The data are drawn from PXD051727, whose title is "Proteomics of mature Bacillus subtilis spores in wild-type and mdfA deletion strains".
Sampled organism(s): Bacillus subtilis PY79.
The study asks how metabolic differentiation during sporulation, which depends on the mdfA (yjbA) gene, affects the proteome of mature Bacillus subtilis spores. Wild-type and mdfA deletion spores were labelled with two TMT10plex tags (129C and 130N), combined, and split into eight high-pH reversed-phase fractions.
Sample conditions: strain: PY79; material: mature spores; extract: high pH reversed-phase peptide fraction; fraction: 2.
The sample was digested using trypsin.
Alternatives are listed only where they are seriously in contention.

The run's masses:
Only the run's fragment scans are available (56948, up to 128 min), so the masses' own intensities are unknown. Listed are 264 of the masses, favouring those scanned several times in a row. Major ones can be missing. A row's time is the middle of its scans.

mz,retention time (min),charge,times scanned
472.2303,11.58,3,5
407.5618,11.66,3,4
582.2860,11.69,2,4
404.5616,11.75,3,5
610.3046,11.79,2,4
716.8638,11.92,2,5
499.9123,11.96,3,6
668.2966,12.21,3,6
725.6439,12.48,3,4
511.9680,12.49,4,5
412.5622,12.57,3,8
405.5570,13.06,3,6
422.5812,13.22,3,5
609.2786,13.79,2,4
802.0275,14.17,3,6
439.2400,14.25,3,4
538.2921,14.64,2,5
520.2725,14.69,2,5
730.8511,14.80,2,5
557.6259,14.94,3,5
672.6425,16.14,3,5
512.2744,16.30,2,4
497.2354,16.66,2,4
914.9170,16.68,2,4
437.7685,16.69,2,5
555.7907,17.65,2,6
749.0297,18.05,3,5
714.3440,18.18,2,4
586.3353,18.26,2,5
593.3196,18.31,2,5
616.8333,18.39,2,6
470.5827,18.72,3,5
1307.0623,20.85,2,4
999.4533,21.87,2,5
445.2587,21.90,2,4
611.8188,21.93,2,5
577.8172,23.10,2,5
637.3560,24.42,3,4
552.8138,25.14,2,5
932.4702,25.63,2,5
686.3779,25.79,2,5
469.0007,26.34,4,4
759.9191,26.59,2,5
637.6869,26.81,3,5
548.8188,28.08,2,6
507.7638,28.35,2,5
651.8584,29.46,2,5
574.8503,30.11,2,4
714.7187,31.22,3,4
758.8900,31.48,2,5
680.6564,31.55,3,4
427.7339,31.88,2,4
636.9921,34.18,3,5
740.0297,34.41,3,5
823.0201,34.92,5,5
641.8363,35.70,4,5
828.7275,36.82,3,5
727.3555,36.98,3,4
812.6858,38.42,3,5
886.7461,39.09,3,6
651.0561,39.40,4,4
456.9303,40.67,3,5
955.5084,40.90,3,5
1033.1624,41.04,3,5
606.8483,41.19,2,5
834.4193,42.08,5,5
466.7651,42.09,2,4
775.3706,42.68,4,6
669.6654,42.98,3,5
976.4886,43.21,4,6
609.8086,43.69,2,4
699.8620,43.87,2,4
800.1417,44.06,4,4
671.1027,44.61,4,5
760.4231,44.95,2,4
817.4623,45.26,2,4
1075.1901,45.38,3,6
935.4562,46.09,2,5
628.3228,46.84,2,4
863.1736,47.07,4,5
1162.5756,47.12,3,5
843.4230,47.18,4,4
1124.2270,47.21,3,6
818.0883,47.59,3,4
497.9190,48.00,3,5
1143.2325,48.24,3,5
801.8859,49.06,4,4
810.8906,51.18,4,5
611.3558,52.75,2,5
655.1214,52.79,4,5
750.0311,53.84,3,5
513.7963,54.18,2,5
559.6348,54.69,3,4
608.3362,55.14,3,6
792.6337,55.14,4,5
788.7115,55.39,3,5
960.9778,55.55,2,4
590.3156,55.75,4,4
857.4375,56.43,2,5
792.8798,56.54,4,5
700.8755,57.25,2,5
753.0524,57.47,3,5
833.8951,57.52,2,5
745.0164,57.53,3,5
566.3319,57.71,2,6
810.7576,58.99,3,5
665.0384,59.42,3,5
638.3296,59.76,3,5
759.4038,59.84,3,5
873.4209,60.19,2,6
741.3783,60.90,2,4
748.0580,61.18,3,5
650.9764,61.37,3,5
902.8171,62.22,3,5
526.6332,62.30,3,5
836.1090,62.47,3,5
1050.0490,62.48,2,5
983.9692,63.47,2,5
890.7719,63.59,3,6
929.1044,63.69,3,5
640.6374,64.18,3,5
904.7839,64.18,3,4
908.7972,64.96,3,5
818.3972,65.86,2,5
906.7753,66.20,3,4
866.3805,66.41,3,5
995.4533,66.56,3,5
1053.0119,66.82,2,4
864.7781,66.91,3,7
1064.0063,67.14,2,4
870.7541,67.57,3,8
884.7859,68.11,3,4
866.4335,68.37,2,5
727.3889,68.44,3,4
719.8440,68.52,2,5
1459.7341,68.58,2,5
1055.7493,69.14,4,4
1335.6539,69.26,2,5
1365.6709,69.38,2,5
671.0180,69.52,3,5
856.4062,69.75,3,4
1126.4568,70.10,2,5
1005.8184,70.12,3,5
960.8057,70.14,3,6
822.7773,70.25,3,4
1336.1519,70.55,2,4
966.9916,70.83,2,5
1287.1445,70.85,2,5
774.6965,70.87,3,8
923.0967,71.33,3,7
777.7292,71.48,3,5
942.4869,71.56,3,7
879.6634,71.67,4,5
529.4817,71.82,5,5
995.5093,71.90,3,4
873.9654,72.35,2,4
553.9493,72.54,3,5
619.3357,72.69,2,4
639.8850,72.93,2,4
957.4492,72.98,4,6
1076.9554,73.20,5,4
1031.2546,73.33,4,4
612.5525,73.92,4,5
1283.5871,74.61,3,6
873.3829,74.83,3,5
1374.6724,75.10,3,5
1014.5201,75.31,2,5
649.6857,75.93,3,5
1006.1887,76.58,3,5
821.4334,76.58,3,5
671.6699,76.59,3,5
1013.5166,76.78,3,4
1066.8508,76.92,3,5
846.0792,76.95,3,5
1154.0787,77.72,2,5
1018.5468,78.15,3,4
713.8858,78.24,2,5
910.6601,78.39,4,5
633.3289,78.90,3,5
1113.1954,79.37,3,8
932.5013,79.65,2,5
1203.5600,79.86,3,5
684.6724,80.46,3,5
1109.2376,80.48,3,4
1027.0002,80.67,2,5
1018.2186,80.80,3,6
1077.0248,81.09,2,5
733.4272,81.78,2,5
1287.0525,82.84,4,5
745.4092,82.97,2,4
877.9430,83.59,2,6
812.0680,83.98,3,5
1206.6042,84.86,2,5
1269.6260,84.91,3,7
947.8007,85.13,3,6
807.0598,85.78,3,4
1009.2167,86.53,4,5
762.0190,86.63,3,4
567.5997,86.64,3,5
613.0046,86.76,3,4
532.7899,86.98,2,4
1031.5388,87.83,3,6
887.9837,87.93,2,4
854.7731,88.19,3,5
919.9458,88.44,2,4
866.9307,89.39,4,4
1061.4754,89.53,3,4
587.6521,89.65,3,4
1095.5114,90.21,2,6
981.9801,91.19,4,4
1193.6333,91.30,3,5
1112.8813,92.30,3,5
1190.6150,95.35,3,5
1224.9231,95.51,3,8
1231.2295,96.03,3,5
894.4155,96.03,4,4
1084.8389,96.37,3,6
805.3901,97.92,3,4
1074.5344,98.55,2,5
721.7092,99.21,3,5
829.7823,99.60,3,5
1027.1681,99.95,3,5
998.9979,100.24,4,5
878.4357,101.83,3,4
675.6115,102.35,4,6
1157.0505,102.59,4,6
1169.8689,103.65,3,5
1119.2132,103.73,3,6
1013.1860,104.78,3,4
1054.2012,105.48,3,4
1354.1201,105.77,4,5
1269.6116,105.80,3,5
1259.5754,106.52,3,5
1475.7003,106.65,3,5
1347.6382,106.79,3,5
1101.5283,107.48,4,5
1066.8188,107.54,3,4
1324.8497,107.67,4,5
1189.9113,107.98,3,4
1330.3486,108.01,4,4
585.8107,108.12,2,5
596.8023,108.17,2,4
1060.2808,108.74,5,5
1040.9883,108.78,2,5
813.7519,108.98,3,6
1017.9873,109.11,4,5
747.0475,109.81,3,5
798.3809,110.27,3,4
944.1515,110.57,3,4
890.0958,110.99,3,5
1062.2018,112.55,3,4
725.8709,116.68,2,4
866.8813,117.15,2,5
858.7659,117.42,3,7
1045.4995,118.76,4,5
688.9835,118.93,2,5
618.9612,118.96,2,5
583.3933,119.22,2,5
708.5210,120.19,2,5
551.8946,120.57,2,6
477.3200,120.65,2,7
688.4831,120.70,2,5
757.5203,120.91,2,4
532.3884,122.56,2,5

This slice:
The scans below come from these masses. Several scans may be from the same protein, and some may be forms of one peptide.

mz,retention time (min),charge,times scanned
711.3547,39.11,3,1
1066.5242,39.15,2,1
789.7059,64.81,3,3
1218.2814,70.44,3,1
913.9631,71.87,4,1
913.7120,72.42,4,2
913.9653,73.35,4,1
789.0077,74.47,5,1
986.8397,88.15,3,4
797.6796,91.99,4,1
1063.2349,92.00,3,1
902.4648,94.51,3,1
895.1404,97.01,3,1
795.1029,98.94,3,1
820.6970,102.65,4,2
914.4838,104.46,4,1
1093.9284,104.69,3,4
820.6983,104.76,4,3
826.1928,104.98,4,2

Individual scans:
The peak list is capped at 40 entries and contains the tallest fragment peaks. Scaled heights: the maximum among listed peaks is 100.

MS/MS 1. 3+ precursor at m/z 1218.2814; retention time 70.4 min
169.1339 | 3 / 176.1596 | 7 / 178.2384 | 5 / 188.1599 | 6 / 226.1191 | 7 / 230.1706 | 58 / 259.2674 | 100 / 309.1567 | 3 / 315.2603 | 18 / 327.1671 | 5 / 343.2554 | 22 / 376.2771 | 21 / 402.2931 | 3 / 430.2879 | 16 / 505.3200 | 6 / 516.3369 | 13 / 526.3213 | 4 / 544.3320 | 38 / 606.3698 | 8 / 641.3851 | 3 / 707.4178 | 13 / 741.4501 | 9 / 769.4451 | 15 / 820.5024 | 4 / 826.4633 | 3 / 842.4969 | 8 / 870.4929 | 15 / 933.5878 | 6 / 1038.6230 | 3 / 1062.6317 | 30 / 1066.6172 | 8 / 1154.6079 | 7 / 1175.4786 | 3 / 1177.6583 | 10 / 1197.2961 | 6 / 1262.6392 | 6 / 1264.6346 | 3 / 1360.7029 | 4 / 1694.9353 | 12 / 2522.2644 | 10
Best match: (+229.16)-ISNPQTPVPTTSEM(+15.99)N(+0.98)DRDFVN(+0.98)ELLTTEK(+229.16) [0.65]; (+229.16)-ISNPQTPVPTTSEM(+15.99)NDRDFVN(+0.98)ELLTTEK(+229.16) with an M+1 precursor [0.20]; something else [0.15]
The extra dalton could be deamidation or an isotope peak.
From: Uncharacterized protein YusN (yusN, O32180)
Assigned peaks, assuming the first:
internal-PQ 226.12
intact tag 230.17
internal-PQT-H2O 309.16
a1 315.26
internal-PQT 327.17
b1 343.26
y1 376.28
a2 402.29
b2 430.29
y2 505.32
a3 516.34
b3-H2O 526.32
b3 544.33
y3 606.37
b4 641.39
y4 707.42
a5 741.45
b5 769.45
y5 820.50
a6 842.50
b6 870.49
y6 933.59
a8 1038.62
y7 1062.63
b8 1066.62
y8 1177.66
y12 1694.94

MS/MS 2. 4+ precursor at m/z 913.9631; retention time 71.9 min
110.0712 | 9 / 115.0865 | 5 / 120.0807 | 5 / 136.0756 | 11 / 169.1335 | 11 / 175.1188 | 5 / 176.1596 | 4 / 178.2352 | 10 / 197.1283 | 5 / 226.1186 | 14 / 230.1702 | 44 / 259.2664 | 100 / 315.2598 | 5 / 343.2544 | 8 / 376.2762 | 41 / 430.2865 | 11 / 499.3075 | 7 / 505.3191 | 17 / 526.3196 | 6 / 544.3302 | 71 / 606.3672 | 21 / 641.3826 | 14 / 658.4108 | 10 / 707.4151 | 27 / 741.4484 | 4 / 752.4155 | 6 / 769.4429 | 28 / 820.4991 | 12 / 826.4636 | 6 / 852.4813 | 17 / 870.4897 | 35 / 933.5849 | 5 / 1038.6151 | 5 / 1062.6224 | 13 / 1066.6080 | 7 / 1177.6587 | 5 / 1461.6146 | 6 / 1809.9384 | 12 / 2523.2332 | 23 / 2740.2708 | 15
Best match: (+229.16)-ISNPQTPVPTTSEM(+15.99)N(+0.98)DRDFVN(+0.98)ELLTTEK(+229.16) [0.75]; (+229.16)-ISNPQTPVPTTSEM(+15.99)NDRDFVN(+0.98)ELLTTEK(+229.16) with an M+1 precursor [0.10]; something else [0.15]
The extra dalton could be deamidation or an isotope peak.
From: Uncharacterized protein YusN (yusN, O32180)
Assigned peaks, assuming the first:
F immonium 120.08
internal-PV-CO 169.13
internal-PV 197.13
internal-PQ 226.12
intact tag 230.17
a1 315.26
b1 343.25
y1 376.28
b2 430.29
y2 505.32
b3-H2O 526.32
b3 544.33
y3 606.37
b4 641.38
y4 707.42
a5 741.45
b5-NH3 752.42
b5 769.44
y5 820.50
b6-H2O 852.48
b6 870.49
y6 933.58
a8 1038.62
y7 1062.62
b8 1066.61
y8 1177.66
y13 1809.94
y20-CH4SO 2523.23

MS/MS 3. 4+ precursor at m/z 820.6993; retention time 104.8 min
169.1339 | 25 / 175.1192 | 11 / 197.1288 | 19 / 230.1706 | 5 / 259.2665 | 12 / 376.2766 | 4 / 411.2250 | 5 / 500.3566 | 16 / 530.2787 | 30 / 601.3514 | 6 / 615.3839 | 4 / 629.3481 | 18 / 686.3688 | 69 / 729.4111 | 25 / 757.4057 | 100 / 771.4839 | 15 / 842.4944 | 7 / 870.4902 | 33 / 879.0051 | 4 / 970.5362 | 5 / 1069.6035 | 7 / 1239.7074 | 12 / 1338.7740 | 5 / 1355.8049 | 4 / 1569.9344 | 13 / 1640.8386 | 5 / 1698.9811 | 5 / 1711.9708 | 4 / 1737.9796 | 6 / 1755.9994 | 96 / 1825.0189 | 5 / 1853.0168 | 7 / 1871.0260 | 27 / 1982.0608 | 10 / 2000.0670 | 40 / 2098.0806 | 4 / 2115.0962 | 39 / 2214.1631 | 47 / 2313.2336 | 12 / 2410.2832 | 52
Best match: (+229.16)-DANVGAIPVVDEDGETLVGIVTDRDLVLR [0.99]
From: Uncharacterized protein YlbB (ylbB, O34682)
Assigned peaks:
internal-PV-CO 169.13
y1 175.12
internal-PV 197.13
intact tag 230.17
internal-PVVD 411.23
y4 500.36
b3 530.28
a4 601.35
y5 615.38
b4 629.35
b5 686.37
a6 729.41
b6 757.41
y6 771.48
a7 842.49
b7 870.49
y8-NH3 970.54
y9-NH3 1069.60
y11-NH3 1239.71
y12-NH3 1338.77
y12 1355.80
y14 1569.93
y15 1698.98
y16-H2O 1737.98
y16 1756.00
y17-H2O 1853.02
y17 1871.03
y18-H2O 1982.06
y18 2000.07
y19-NH3 2098.08
y19 2115.10
y20 2214.16
y21 2313.23
y22 2410.28

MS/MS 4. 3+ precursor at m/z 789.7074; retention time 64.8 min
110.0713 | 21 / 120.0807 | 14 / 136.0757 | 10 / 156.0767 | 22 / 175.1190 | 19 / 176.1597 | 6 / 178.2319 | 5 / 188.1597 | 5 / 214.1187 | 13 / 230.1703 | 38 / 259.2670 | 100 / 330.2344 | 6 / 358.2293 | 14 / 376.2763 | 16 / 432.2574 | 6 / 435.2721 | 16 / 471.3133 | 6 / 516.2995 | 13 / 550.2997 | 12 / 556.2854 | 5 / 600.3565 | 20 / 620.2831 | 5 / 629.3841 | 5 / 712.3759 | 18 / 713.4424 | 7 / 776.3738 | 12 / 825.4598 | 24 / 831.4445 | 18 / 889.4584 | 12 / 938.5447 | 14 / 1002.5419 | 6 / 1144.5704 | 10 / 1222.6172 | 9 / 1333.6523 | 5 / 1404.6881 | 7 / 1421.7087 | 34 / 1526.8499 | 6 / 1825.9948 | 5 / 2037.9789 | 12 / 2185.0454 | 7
Best match: (+229.16)-AGSALSDISEGDNREEGFFH [0.90]
From: Uncharacterized protein YlbB (ylbB, O34682)
Assigned peaks:
H immonium 110.07
F immonium 120.08
y1 156.08
intact tag 230.17
a2 330.23
b2 358.23
b4 516.30
b5 629.38
b7 831.44

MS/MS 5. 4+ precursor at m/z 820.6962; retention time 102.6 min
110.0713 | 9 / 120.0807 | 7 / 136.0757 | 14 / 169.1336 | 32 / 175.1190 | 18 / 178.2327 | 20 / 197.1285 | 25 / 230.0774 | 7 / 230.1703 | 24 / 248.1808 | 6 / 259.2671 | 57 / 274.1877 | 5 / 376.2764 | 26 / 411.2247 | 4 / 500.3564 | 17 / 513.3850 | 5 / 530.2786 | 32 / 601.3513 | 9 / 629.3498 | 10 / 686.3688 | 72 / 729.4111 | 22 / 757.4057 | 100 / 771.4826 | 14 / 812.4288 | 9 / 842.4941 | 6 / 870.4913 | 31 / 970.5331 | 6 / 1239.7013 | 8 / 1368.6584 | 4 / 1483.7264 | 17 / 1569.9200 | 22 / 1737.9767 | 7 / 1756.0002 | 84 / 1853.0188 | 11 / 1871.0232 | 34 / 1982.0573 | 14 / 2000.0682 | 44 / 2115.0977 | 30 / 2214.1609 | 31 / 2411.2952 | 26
The same precursor as scan 3, but 2 min earlier. The peaks in common include that scan's y1, y4, y6, y16, y17, y18, y19 and y20.
Best match: (+229.16)-DANVGAIPVVDEDGETLVGIVTDRDLVLR [0.99]
From: Uncharacterized protein YlbB (ylbB, O34682)
Assigned peaks:
internal-PV-CO 169.13
y1 175.12
internal-PV 197.13
intact tag 230.17
internal-PVVD 411.22
y4 500.36
b3 530.28
a4 601.35
b4 629.35
b5 686.37
a6 729.41
b6 757.41
y6 771.48
a7 842.49
b7 870.49
y8-NH3 970.53
y11-NH3 1239.70
y16-H2O 1737.98
y16 1756.00
y17-H2O 1853.02
y17 1871.02
y18-H2O 1982.06
y18 2000.07
y19 2115.10
y20 2214.16

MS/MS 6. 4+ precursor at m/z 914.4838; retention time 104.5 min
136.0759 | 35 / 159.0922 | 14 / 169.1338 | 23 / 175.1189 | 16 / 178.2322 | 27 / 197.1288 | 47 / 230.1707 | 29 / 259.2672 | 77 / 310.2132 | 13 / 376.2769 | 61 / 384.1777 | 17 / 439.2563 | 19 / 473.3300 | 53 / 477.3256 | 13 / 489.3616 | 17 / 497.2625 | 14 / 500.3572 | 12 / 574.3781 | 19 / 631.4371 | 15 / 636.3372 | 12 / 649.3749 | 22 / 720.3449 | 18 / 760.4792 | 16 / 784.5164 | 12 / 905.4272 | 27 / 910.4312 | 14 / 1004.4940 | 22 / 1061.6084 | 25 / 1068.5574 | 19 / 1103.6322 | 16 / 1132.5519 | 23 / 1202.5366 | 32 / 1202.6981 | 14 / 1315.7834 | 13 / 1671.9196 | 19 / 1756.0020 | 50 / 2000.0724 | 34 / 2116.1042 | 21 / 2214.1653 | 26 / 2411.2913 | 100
Best match: (+229.16)-M(+15.99)K(+100.02)DANVGAIPVVDEDGETLVGIVTDRDLVLR [0.40]; something else [0.60]
From: Uncharacterized protein YlbB (ylbB, O34682), if the peptide is right
Assigned peaks:
y1 175.12
intact tag 230.17
internal-IPV 310.21
y4 500.36
b3 720.34
b5 905.43
b6 1004.49
b8-CH4SO 1068.56
b8 1132.55
y16 1756.00
y18 2000.07
y20 2214.17

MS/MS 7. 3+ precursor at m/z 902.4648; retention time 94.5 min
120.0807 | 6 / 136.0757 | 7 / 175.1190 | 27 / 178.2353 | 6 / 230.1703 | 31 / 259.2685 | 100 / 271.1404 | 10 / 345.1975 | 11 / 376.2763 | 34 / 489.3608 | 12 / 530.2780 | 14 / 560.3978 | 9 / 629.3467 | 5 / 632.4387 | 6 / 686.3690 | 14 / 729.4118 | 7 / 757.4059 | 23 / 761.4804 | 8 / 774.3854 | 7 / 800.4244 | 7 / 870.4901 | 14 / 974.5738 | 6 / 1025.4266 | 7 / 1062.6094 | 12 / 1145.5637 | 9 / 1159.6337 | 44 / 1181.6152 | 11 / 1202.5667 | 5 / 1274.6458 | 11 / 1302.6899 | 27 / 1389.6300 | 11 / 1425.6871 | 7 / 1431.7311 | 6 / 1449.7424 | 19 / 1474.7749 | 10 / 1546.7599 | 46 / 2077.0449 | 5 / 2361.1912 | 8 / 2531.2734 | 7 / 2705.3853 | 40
Best match: (+229.16)-DANVGAIPVVDEDGETLVGIVTDR plus a sodium ion in place of a proton (+21.982 Da), site not determined [0.40]; something else [0.60]
From: Uncharacterized protein YlbB (ylbB, O34682), if the peptide is right
Assigned peaks:
y1 175.12
intact tag 230.17
internal-NVG 271.14
b1 345.20
b3 530.28
b4 629.35
b5 686.37
a6 729.41
b6 757.41
b7 870.49
y11 1159.63
b11 1302.69
b12 1431.73
b13 1546.76
y20 2077.04
y23 2361.19
b23 2531.27
precursor 2705.39

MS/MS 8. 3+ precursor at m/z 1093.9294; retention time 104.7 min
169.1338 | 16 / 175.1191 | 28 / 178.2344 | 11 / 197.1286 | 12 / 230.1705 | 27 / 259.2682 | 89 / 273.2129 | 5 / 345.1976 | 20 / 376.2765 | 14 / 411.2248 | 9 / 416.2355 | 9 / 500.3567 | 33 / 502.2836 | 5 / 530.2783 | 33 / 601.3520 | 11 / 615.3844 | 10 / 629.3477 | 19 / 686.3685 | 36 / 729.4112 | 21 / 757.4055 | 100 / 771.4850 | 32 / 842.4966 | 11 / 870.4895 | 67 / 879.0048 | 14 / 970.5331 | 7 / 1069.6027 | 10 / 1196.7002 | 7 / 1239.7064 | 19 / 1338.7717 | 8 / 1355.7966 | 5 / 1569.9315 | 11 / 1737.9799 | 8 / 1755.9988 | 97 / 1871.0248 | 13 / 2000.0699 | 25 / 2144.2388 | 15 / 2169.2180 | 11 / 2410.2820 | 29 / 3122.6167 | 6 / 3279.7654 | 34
Same neutral mass as scan 3, in a different charge state and at about the same time. Shared peaks include that scan's y5, y6, y12, y14, y16, y17, y18 and y22.
Best match: (+229.16)-DANVGAIPVVDEDGETLVGIVTDRDLVLR [0.99]
From: Uncharacterized protein YlbB (ylbB, O34682)
Assigned peaks:
internal-PV-CO 169.13
y1 175.12
internal-PV 197.13
intact tag 230.17
b1 345.20
internal-PVVD 411.22
b2 416.24
y4 500.36
a3 502.28
b3 530.28
a4 601.35
y5 615.38
b4 629.35
b5 686.37
a6 729.41
b6 757.41
y6 771.49
a7 842.50
b7 870.49
y8-NH3 970.53
y9-NH3 1069.60
y11-NH3 1239.71
y12-NH3 1338.77
y12 1355.80
y14 1569.93
y16-H2O 1737.98
y16 1756.00
y17 1871.02
y18 2000.07
y22 2410.28
precursor 3279.77

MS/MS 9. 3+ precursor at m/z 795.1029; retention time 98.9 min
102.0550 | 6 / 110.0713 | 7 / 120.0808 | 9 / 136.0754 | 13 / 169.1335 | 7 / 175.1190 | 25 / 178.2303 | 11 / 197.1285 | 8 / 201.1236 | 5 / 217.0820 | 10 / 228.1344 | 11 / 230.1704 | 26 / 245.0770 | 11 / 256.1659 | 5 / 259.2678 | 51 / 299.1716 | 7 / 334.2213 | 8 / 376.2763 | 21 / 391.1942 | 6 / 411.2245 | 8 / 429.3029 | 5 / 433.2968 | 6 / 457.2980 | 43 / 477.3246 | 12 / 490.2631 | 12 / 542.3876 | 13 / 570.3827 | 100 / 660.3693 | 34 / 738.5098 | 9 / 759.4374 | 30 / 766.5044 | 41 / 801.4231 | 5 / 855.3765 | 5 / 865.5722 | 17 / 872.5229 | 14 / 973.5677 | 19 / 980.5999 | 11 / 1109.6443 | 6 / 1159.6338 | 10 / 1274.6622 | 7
Best match: (+229.16)-VGAIPVVDEDGETLVGIVTDR [0.99]
From: Uncharacterized protein YlbB (ylbB, O34682)
Assigned peaks:
E immonium 102.06
internal-PV-CO 169.13
y1 175.12
internal-PV 197.13
internal-VT 201.12
internal-TD 217.08
intact tag 230.17
internal-DE 245.08
y3 391.19
internal-PVVD 411.22
a3 429.30
b3 457.30
y4 490.26
a4 542.39
b4 570.38
y6 660.37
a6 738.51
y7 759.44
b6 766.50
b7 865.57
y8 872.52
y9 973.57
b8 980.60
b9 1109.64
y11 1159.63
y12 1274.66

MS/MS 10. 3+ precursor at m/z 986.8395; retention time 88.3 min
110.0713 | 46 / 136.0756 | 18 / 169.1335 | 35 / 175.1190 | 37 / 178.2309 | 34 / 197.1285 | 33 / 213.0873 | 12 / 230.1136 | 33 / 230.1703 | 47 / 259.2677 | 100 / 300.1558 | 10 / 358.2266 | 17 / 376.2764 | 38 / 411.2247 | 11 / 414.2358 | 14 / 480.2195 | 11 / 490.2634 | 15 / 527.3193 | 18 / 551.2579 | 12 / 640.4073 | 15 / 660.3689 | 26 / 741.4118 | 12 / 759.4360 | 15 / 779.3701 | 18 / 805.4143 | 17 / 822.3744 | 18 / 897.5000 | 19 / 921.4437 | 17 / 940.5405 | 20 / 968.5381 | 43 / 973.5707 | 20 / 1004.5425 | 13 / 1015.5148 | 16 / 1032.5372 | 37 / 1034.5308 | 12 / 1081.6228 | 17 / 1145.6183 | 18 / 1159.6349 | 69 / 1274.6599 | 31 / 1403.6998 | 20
Against scan 9, this peptide measures about 575.21 Da heavier. Recurring here: scan 9's y1, y4, y6, y7, y9, y11 and y12. Moved by the same mass: scan 9's b4 to 1145.62 (b9 here).
Best match: M(+15.99)K(+229.16)DANVGAIPVVDEDGETLVGIVTDR [0.90]
From: Uncharacterized protein YlbB (ylbB, O34682)
Assigned peaks:
y1 175.12
intact tag 230.17
internal-PVVD 411.22
y4 490.26
y6 660.37
b5-CH4SO 741.41
y7 759.44
b5 805.41
b7-CH4SO 897.50
b8-CH4SO 968.54
y9 973.57
a8 1004.54
b8-NH3 1015.51
b8 1032.54
b9-CH4SO 1081.62
b9 1145.62
y11 1159.63
y12 1274.66
y13 1403.70

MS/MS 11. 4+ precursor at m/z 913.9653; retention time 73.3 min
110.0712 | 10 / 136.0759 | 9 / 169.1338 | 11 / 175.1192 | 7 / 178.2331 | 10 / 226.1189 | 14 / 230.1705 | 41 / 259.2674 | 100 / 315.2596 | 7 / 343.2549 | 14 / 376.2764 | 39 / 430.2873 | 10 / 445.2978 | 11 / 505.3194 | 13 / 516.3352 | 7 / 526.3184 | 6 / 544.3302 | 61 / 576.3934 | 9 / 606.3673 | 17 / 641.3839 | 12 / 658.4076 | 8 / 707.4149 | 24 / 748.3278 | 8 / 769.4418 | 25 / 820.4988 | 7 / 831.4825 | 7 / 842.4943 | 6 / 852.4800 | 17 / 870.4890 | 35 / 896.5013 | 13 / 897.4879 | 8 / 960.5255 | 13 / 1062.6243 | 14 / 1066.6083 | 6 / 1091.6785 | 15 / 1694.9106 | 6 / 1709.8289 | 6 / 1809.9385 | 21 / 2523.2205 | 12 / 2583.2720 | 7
Best match: (+229.16)-ISNPQTPVPTTSEM(+15.99)N(+0.98)DRDFVN(+0.98)ELLTTEK(+229.16) [0.40]; (+229.16)-ISNPQTPVPTTSEM(+15.99)NDRDFVN(+0.98)ELLTTEK(+229.16) with an M+1 precursor [0.40]; (+229.16)-ISNPQTPVPTTSEM(+15.99)N(+0.98)DRDFVNELLTTEK(+229.16) with an M+1 precursor [0.10]
The extra dalton could be deamidation or an isotope peak.
From: Uncharacterized protein YusN (yusN, O32180)
Assigned peaks, assuming the first:
internal-PQ 226.12
intact tag 230.17
a1 315.26
b1 343.25
y1 376.28
b2 430.29
y2 505.32
a3 516.34
b3-H2O 526.32
b3 544.33
y3 606.37
b4 641.38
y4 707.41
b5 769.44
y5 820.50
a6 842.49
b6-H2O 852.48
b6 870.49
y7 1062.62
b8 1066.61
y12 1694.91
y13 1809.94
y20-CH4SO 2523.22

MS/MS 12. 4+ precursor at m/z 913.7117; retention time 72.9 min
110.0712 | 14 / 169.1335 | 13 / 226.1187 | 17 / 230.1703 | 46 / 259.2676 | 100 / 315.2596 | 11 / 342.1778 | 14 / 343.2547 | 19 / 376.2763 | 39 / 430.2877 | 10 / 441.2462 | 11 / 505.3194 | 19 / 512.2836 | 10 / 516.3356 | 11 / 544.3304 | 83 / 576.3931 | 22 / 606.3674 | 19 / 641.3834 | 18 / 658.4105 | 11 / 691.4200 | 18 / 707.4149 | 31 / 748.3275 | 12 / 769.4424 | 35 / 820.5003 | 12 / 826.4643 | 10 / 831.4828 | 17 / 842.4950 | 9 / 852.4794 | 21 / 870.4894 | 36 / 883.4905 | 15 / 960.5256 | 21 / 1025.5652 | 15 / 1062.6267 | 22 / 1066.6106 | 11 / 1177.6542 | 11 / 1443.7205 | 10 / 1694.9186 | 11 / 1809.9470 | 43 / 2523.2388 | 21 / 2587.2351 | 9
Best match: (+229.16)-ISNPQTPVPTTSEM(+15.99)NDRDFVN(+0.98)ELLTTEK(+229.16) [0.95]
From: Uncharacterized protein YusN (yusN, O32180)
Assigned peaks:
internal-PQ 226.12
intact tag 230.17
a1 315.26
b1 343.25
y1 376.28
b2 430.29
y2 505.32
a3 516.34
b3 544.33
y3 606.37
b4 641.38
y4 707.41
b5 769.44
y5 820.50
a6 842.50
b6-H2O 852.48
b6 870.49
y7 1062.63
b8 1066.61
y8 1177.65
y12 1694.92
y13 1809.95

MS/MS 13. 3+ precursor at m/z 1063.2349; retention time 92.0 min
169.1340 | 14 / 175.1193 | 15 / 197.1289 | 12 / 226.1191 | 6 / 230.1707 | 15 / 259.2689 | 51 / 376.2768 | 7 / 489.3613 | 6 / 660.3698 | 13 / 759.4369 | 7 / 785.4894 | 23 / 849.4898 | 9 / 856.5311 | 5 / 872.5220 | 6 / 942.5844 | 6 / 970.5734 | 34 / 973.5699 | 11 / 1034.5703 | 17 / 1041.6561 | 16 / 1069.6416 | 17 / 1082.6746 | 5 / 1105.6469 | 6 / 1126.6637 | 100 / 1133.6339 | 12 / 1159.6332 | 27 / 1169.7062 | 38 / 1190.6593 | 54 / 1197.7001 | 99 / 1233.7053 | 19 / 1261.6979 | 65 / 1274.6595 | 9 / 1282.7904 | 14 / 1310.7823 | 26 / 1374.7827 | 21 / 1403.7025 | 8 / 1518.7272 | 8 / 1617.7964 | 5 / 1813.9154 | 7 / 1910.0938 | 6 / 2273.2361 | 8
Compared with scan 10, the neutral mass is about 229.19 Da heavier. The peaks in common include that scan's y1, y6, y7, y9, y11, y12 and y13. Moved by the same mass: scan 10's b8 to 1261.70, b9 to 1374.78.
Best match: (+229.16)-M(+15.99)K(+229.16)DANVGAIPVVDEDGETLVGIVTDR [0.99]
From: Uncharacterized protein YlbB (ylbB, O34682)
Assigned peaks:
y1 175.12
intact tag 230.17
y6 660.37
y7 759.44
b3-CH4SO 785.49
b3 849.49
b4-CH4SO 856.53
y8 872.52
b5-CH4SO 970.57
y9 973.57
b5 1034.57
b6-CH4SO 1069.64
a6 1105.65
b7-CH4SO 1126.66
b6 1133.63
y11 1159.63
b7 1190.66
b8-CH4SO 1197.70
a8 1233.71
b8 1261.70
y12 1274.66
b9-CH4SO 1310.78
b9 1374.78
y13 1403.70
y14 1518.73
y15 1617.80
y17 1813.92

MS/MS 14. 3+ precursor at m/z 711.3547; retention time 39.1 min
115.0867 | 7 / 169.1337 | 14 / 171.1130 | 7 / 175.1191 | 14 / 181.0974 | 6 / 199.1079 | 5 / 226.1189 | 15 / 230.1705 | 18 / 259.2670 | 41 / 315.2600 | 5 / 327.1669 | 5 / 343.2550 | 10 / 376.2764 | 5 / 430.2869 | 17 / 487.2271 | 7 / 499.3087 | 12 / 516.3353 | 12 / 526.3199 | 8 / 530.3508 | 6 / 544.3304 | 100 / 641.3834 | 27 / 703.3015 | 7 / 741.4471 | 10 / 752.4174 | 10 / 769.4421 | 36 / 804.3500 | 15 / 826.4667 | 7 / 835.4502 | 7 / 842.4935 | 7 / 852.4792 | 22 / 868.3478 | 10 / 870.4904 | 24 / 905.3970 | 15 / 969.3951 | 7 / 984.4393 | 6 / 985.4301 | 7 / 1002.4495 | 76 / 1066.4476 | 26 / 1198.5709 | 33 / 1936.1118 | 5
Relative to scan 12, this peptide measures about 1519.78 Da lighter. Shared peaks include that scan's b1, b2, b3, b4, b5 and b6.
Best match: (+229.16)-ISNPQTPVPTTSEM(+15.99)NDR [0.99]
From: Uncharacterized protein YusN (yusN, O32180)
Assigned peaks:
internal-TP-CO 171.11
y1 175.12
internal-TP-H2O 181.10
internal-TP 199.11
internal-PQ 226.12
intact tag 230.17
a1 315.26
internal-PQT 327.17
b1 343.26
b2 430.29
y4-CH4SO 487.23
a3 516.34
b3-H2O 526.32
b3 544.33
b4 641.38
y6-CH4SO 703.30
a5 741.45
b5-NH3 752.42
b5 769.44
y7-CH4SO 804.35
a6 842.49
b6-H2O 852.48
y7 868.35
b6 870.49
y8-CH4SO 905.40
y8 969.40
y9-CH4SO 1002.45
y9 1066.45
y11-CH4SO 1198.57

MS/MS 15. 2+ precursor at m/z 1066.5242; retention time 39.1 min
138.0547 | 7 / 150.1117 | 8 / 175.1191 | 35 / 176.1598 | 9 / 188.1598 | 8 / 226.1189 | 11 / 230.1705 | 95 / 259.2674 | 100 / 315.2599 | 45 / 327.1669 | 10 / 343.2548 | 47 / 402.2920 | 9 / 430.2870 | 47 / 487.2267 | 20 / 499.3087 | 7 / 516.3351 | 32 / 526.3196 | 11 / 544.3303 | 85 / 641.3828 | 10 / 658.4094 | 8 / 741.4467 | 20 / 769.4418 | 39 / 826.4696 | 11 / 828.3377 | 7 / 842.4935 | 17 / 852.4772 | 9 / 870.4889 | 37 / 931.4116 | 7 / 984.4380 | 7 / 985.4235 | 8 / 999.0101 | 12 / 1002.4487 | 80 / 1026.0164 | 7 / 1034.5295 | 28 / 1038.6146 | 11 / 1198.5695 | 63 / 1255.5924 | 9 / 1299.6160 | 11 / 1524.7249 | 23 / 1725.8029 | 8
The same neutral mass as scan 14, at another charge and at about the same time. Shared peaks include scan 14's b1, b2, b3, b4, b5, b6 and y1.
Best match: (+229.16)-ISNPQTPVPTTSEM(+15.99)NDR [0.90]
From: Uncharacterized protein YusN (yusN, O32180)
Assigned peaks:
y1 175.12
intact tag 230.17
a1 315.26
internal-PQT 327.17
b1 343.25
a2 402.29
b2 430.29
y4-CH4SO 487.23
a3 516.34
b3-H2O 526.32
b3 544.33
b4 641.38
a5 741.45
b5 769.44
a6 842.49
b6-H2O 852.48
b6 870.49
y9-CH4SO 1002.45
precursor-CH4SO^2+ 1034.53
y11-CH4SO 1198.57
y12-CH4SO 1299.62
y14-CH4SO 1524.72
y16-CH4SO 1725.80

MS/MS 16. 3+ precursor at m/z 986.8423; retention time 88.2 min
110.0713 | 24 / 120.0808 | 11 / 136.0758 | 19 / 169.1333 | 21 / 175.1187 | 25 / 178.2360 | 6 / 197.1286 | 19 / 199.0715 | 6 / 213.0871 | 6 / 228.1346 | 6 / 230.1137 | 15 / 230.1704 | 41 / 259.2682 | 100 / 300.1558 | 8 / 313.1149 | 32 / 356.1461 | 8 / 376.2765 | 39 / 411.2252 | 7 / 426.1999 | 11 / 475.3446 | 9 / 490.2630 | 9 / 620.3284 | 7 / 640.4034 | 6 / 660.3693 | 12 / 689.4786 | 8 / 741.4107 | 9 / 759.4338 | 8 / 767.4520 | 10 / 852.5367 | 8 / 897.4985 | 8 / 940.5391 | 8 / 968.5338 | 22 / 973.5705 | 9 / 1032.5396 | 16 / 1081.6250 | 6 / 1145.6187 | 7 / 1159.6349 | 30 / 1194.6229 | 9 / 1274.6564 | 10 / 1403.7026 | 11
Same precursor as scan 10 and at about the same time. The peaks in common include scan 10's y1, y4, y6, y7, y9, y11, y12 and y13.
Best match: M(+15.99)K(+229.16)DANVGAIPVVDEDGETLVGIVTDR [0.90]
From: Uncharacterized protein YlbB (ylbB, O34682)
Assigned peaks:
y1 175.12
internal-VGA 228.13
intact tag 230.17
internal-PVVD 411.23
y4 490.26
b3 620.33
y6 660.37
b5-CH4SO 741.41
y7 759.43
b7-CH4SO 897.50
b8-CH4SO 968.53
y9 973.57
b8 1032.54
b9-CH4SO 1081.63
b9 1145.62
y11 1159.63
y12 1274.66
y13 1403.70

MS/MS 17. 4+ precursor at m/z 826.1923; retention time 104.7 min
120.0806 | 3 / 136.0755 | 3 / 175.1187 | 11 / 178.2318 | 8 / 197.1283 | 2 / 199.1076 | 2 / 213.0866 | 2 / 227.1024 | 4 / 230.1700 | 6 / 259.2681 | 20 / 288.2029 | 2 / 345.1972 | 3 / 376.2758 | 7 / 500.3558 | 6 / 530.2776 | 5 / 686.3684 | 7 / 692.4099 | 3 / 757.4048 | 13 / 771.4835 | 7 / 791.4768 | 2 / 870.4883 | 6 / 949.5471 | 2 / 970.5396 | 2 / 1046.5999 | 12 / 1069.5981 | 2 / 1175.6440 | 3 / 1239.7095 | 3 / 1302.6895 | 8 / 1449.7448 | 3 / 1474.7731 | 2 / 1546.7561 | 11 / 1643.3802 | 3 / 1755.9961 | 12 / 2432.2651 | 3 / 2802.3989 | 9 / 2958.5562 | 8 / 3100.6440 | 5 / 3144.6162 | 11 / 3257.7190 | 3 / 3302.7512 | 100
Best match: (+229.16)-DANVGAIPVVDEDGETLVGIVTDRDLVLR + a sodium ion in place of a proton (+21.982 Da) (site open) [0.40]; something else [0.60]
From: Uncharacterized protein YlbB (ylbB, O34682), if the peptide is right
Assigned peaks:
y1 175.12
intact tag 230.17
y2 288.20
b1 345.20
y4 500.36
b3 530.28
b5 686.37
b6 757.40
y6 771.48
b7 870.49
y8-NH3 970.54
y9-NH3 1069.60
y11-NH3 1239.71
b11 1302.69
b13 1546.76
y16 1756.00
y22 2432.27
b25 2802.40

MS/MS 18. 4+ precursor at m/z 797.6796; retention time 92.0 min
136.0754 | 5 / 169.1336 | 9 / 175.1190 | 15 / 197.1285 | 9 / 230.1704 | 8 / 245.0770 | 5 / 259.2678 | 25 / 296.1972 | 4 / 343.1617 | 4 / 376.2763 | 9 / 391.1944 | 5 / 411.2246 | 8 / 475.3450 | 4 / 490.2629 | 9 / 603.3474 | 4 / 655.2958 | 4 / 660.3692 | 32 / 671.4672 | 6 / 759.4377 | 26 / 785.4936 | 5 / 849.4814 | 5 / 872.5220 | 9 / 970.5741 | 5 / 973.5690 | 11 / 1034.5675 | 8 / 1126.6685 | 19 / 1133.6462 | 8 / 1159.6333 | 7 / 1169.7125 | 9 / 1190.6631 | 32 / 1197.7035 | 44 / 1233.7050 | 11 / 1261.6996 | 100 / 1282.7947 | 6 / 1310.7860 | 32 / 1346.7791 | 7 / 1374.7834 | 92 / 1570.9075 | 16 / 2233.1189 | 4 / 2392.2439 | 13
The same neutral mass as scan 13, at another charge and at about the same time. Shared peaks include scan 13's b8, b9, y1, y6, y7, y8, y9 and y11.
Best match: (+229.16)-M(+15.99)K(+229.16)DANVGAIPVVDEDGETLVGIVTDR [0.99]
From: Uncharacterized protein YlbB (ylbB, O34682)
Assigned peaks:
internal-PV-CO 169.13
y1 175.12
internal-PV 197.13
intact tag 230.17
internal-DE 245.08
internal-PVV 296.20
y3 391.19
internal-PVVD 411.22
y4 490.26
y5 603.35
internal-PVVDED 655.30
y6 660.37
y7 759.44
b3-CH4SO 785.49
y8 872.52
b5-CH4SO 970.57
y9 973.57
b5 1034.57
b7-CH4SO 1126.67
b6 1133.65
y11 1159.63
b7 1190.66
b8-CH4SO 1197.70
a8 1233.71
b8 1261.70
b9-CH4SO 1310.79
b9 1374.78
b11 1570.91

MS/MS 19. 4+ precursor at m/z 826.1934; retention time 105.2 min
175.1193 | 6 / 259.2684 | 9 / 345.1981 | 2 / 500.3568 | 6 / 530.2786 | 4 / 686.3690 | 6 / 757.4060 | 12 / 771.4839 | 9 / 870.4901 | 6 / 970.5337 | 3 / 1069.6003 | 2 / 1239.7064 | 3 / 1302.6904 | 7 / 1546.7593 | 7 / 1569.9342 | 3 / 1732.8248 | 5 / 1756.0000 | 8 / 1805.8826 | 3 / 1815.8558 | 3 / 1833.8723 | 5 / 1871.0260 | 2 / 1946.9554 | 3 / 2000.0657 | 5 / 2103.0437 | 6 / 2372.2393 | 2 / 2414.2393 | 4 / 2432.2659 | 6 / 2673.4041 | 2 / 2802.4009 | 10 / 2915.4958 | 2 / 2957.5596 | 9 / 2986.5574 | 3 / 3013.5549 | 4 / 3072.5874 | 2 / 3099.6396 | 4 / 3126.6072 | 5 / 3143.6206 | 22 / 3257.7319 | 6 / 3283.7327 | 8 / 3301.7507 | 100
Compared with scan 3, this peptide measures about 21.98 Da heavier. Recurring here: that scan's b7, y1, y4, y6, y14, y16, y17 and y18. Moved by the same mass: that scan's y22 to 2432.27.
Best match: (+229.16)-DANVGAIPVVDEDGETLVGIVTDRDLVLR + a sodium ion in place of a proton (+21.982 Da) (site open) [0.90]
From: Uncharacterized protein YlbB (ylbB, O34682)
Assigned peaks:
y1 175.12
b1 345.20
y4 500.36
b3 530.28
b5 686.37
b6 757.41
y6 771.48
b7 870.49
y8-NH3 970.53
y9-NH3 1069.60
y11-NH3 1239.71
b11 1302.69
b13 1546.76
y14 1569.93
b15 1732.82
y16 1756.00
a16 1805.88
b16-H2O 1815.86
b16 1833.87
y17 1871.03
b17 1946.96
y18 2000.07
b19 2103.04
y22-H2O 2414.24
y22 2432.27
y25 2673.40
b25 2802.40
b26 2915.50
y28 2957.56
precursor 3301.75

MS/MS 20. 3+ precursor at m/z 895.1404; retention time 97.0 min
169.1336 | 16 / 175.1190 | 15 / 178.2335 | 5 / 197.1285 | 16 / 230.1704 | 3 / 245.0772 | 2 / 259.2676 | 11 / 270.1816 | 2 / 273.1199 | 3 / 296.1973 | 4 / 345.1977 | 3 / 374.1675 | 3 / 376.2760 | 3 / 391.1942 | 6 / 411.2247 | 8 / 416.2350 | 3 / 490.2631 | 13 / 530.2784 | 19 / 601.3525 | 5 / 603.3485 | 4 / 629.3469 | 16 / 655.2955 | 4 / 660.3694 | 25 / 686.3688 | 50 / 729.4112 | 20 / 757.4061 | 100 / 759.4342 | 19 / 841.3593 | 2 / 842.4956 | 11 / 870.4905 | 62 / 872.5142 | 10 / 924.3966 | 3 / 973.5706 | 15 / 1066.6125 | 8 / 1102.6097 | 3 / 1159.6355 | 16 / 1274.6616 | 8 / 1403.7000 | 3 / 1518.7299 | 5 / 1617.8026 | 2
Compared with scan 9, this peptide measures about 300.11 Da heavier. Recurring here: that scan's y3, y4, y6, y7, y8, y9, y11 and y12. Moved by the same mass: that scan's b3 to 757.41 (b6 here), b4 to 870.49 (b7 here), b6 to 1066.61 (b9 here).
Best match: (+229.16)-DANVGAIPVVDEDGETLVGIVTDR [0.99]
From: Uncharacterized protein YlbB (ylbB, O34682)
Assigned peaks:
internal-PV-CO 169.13
y1 175.12
internal-PV 197.13
intact tag 230.17
internal-DE 245.08
internal-LVG 270.18
y2-NH3 273.12
internal-PVV 296.20
b1 345.20
y3-NH3 374.17
y3 391.19
internal-PVVD 411.22
b2 416.24
y4 490.26
b3 530.28
a4 601.35
y5 603.35
b4 629.35
internal-PVVDED 655.30
y6 660.37
b5 686.37
a6 729.41
b6 757.41
y7 759.43
a7 842.50
b7 870.49
y8 872.51
y9 973.57
b9 1066.61
y10 1102.61
y11 1159.64
y12 1274.66
y13 1403.70
y14 1518.73
y15 1617.80

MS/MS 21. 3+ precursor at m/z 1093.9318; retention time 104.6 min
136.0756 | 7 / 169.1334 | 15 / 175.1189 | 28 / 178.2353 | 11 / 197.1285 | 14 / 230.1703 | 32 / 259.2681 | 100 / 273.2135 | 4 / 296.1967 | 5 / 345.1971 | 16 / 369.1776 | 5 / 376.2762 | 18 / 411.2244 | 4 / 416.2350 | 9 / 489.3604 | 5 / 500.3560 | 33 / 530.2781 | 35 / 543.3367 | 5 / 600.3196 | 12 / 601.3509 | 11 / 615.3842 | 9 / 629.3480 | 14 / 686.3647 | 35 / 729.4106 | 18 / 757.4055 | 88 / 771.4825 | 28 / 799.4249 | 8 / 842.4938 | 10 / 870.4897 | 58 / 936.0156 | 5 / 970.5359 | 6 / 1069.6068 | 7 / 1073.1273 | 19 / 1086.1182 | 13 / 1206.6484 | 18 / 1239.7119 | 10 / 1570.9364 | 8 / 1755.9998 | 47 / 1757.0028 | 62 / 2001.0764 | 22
Same neutral mass as scan 3, in a different charge state and at about the same time. Shared peaks include scan 3's b5, b6, b7, y1, y4, y5, y6 and y16.
Best match: (+229.16)-DANVGAIPVVDEDGETLVGIVTDRDLVLR [0.90]
From: Uncharacterized protein YlbB (ylbB, O34682)
Assigned peaks:
internal-PV-CO 169.13
y1 175.12
internal-PV 197.13
intact tag 230.17
internal-PVV 296.20
b1 345.20
internal-PVVD 411.22
b2 416.24
y4 500.36
b3 530.28
a4 601.35
y5 615.38
b4 629.35
b5 686.36
a6 729.41
b6 757.41
y6 771.48
a7 842.49
b7 870.49
y17^2+ 936.02
y8-NH3 970.54
y9-NH3 1069.61
y11-NH3 1239.71
y16 1756.00
y16 M+1 1757.00

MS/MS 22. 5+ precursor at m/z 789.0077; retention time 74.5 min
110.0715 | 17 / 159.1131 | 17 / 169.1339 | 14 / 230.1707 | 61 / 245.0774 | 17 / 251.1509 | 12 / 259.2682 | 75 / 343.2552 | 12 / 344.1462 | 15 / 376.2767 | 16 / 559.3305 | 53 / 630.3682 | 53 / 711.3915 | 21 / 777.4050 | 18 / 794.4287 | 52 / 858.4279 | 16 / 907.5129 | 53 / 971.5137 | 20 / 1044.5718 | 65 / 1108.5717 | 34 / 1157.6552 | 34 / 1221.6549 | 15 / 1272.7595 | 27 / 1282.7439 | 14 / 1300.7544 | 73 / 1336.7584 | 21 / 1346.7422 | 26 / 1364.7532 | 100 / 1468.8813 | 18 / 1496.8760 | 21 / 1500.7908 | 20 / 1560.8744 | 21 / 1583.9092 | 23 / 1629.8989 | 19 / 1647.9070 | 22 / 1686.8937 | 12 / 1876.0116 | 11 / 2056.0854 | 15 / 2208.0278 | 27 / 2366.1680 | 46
Best match: (+229.16)-ITDAM(+15.99)TEK(+229.16)PVSVEEDASVDEVLHLM(+15.99)ASHQLR [0.90]
From: Uncharacterized protein YlbB (ylbB, O34682)
Assigned peaks:
H immonium 110.07
intact tag 230.17
b1 343.26
internal-VDE 344.15
b3 559.33
b4 630.37
y6 711.39
b5 777.41
y7-CH4SO 794.43
y7 858.43
y8-CH4SO 907.51
y8 971.51
y9-CH4SO 1044.57
y9 1108.57
y10-CH4SO 1157.66
y10 1221.65
b8-CH4SO 1300.75
a8 1336.76
b8-H2O 1346.74
b8 1364.75
b10-CH4SO 1496.88
y13-CH4SO 1500.79
b10 1560.87
b11-CH4SO 1583.91
b11-H2O 1629.90
b11 1647.91
y15-CH4SO 1686.89
b13 1876.01
b15-CH4SO 2056.09

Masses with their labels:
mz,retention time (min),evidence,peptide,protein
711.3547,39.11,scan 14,(+229.16)-ISNPQTPVPTTSEM(+15.99)NDR,yusN
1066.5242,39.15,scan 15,(+229.16)-ISNPQTPVPTTSEM(+15.99)NDR,yusN
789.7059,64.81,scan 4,(+229.16)-AGSALSDISEGDNREEGFFH,ylbB
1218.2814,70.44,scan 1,(+229.16)-ISNPQTPVPTTSEM(+15.99)N(+0.98)DRDFVN(+0.98)ELLTTEK(+229.16) (uncertain),yusN
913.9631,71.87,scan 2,(+229.16)-ISNPQTPVPTTSEM(+15.99)N(+0.98)DRDFVN(+0.98)ELLTTEK(+229.16) (uncertain),yusN
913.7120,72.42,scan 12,(+229.16)-ISNPQTPVPTTSEM(+15.99)NDRDFVN(+0.98)ELLTTEK(+229.16),yusN
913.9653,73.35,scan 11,(+229.16)-ISNPQTPVPTTSEM(+15.99)N(+0.98)DRDFVN(+0.98)ELLTTEK(+229.16) (uncertain),yusN
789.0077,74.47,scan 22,(+229.16)-ITDAM(+15.99)TEK(+229.16)PVSVEEDASVDEVLHLM(+15.99)ASHQLR,ylbB
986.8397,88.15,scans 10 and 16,M(+15.99)K(+229.16)DANVGAIPVVDEDGETLVGIVTDR,ylbB
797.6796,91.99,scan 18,(+229.16)-M(+15.99)K(+229.16)DANVGAIPVVDEDGETLVGIVTDR,ylbB
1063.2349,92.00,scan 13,(+229.16)-M(+15.99)K(+229.16)DANVGAIPVVDEDGETLVGIVTDR,ylbB
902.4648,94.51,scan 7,(+229.16)-DANVGAIPVVDEDGETLVGIVTDR with a sodium ion in place of a proton (+21.982 Da); the site is not settled (only a guess),"ylbB, if the peptide is right"
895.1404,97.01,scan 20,(+229.16)-DANVGAIPVVDEDGETLVGIVTDR,ylbB
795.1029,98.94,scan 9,(+229.16)-VGAIPVVDEDGETLVGIVTDR,ylbB
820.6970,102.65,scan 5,(+229.16)-DANVGAIPVVDEDGETLVGIVTDRDLVLR,ylbB
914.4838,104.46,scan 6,(+229.16)-M(+15.99)K(+100.02)DANVGAIPVVDEDGETLVGIVTDRDLVLR (only a guess),"ylbB, if the peptide is right"
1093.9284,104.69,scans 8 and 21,(+229.16)-DANVGAIPVVDEDGETLVGIVTDRDLVLR,ylbB
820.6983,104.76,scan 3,(+229.16)-DANVGAIPVVDEDGETLVGIVTDRDLVLR,ylbB
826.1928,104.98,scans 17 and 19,(+229.16)-DANVGAIPVVDEDGETLVGIVTDRDLVLR with a sodium ion in place of a proton (+21.982 Da); the site is not settled,ylbB

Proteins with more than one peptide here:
- Scans 1, 2, 11, 12, 14 and 15: 2 peptides of Uncharacterized protein YusN (yusN, O32180). These scans cover residues 8-35 of its 110 residues.
- Scans 3, 4, 5, 8, 9, 10, 13, 16, 18, 19, 20, 21 and 22: 6 peptides of Uncharacterized protein YlbB (ylbB, O34682). These scans cover residues 28-58, 70-100 and 129-148 of its 148 residues. Scans 6, 7 and 17 may belong here too.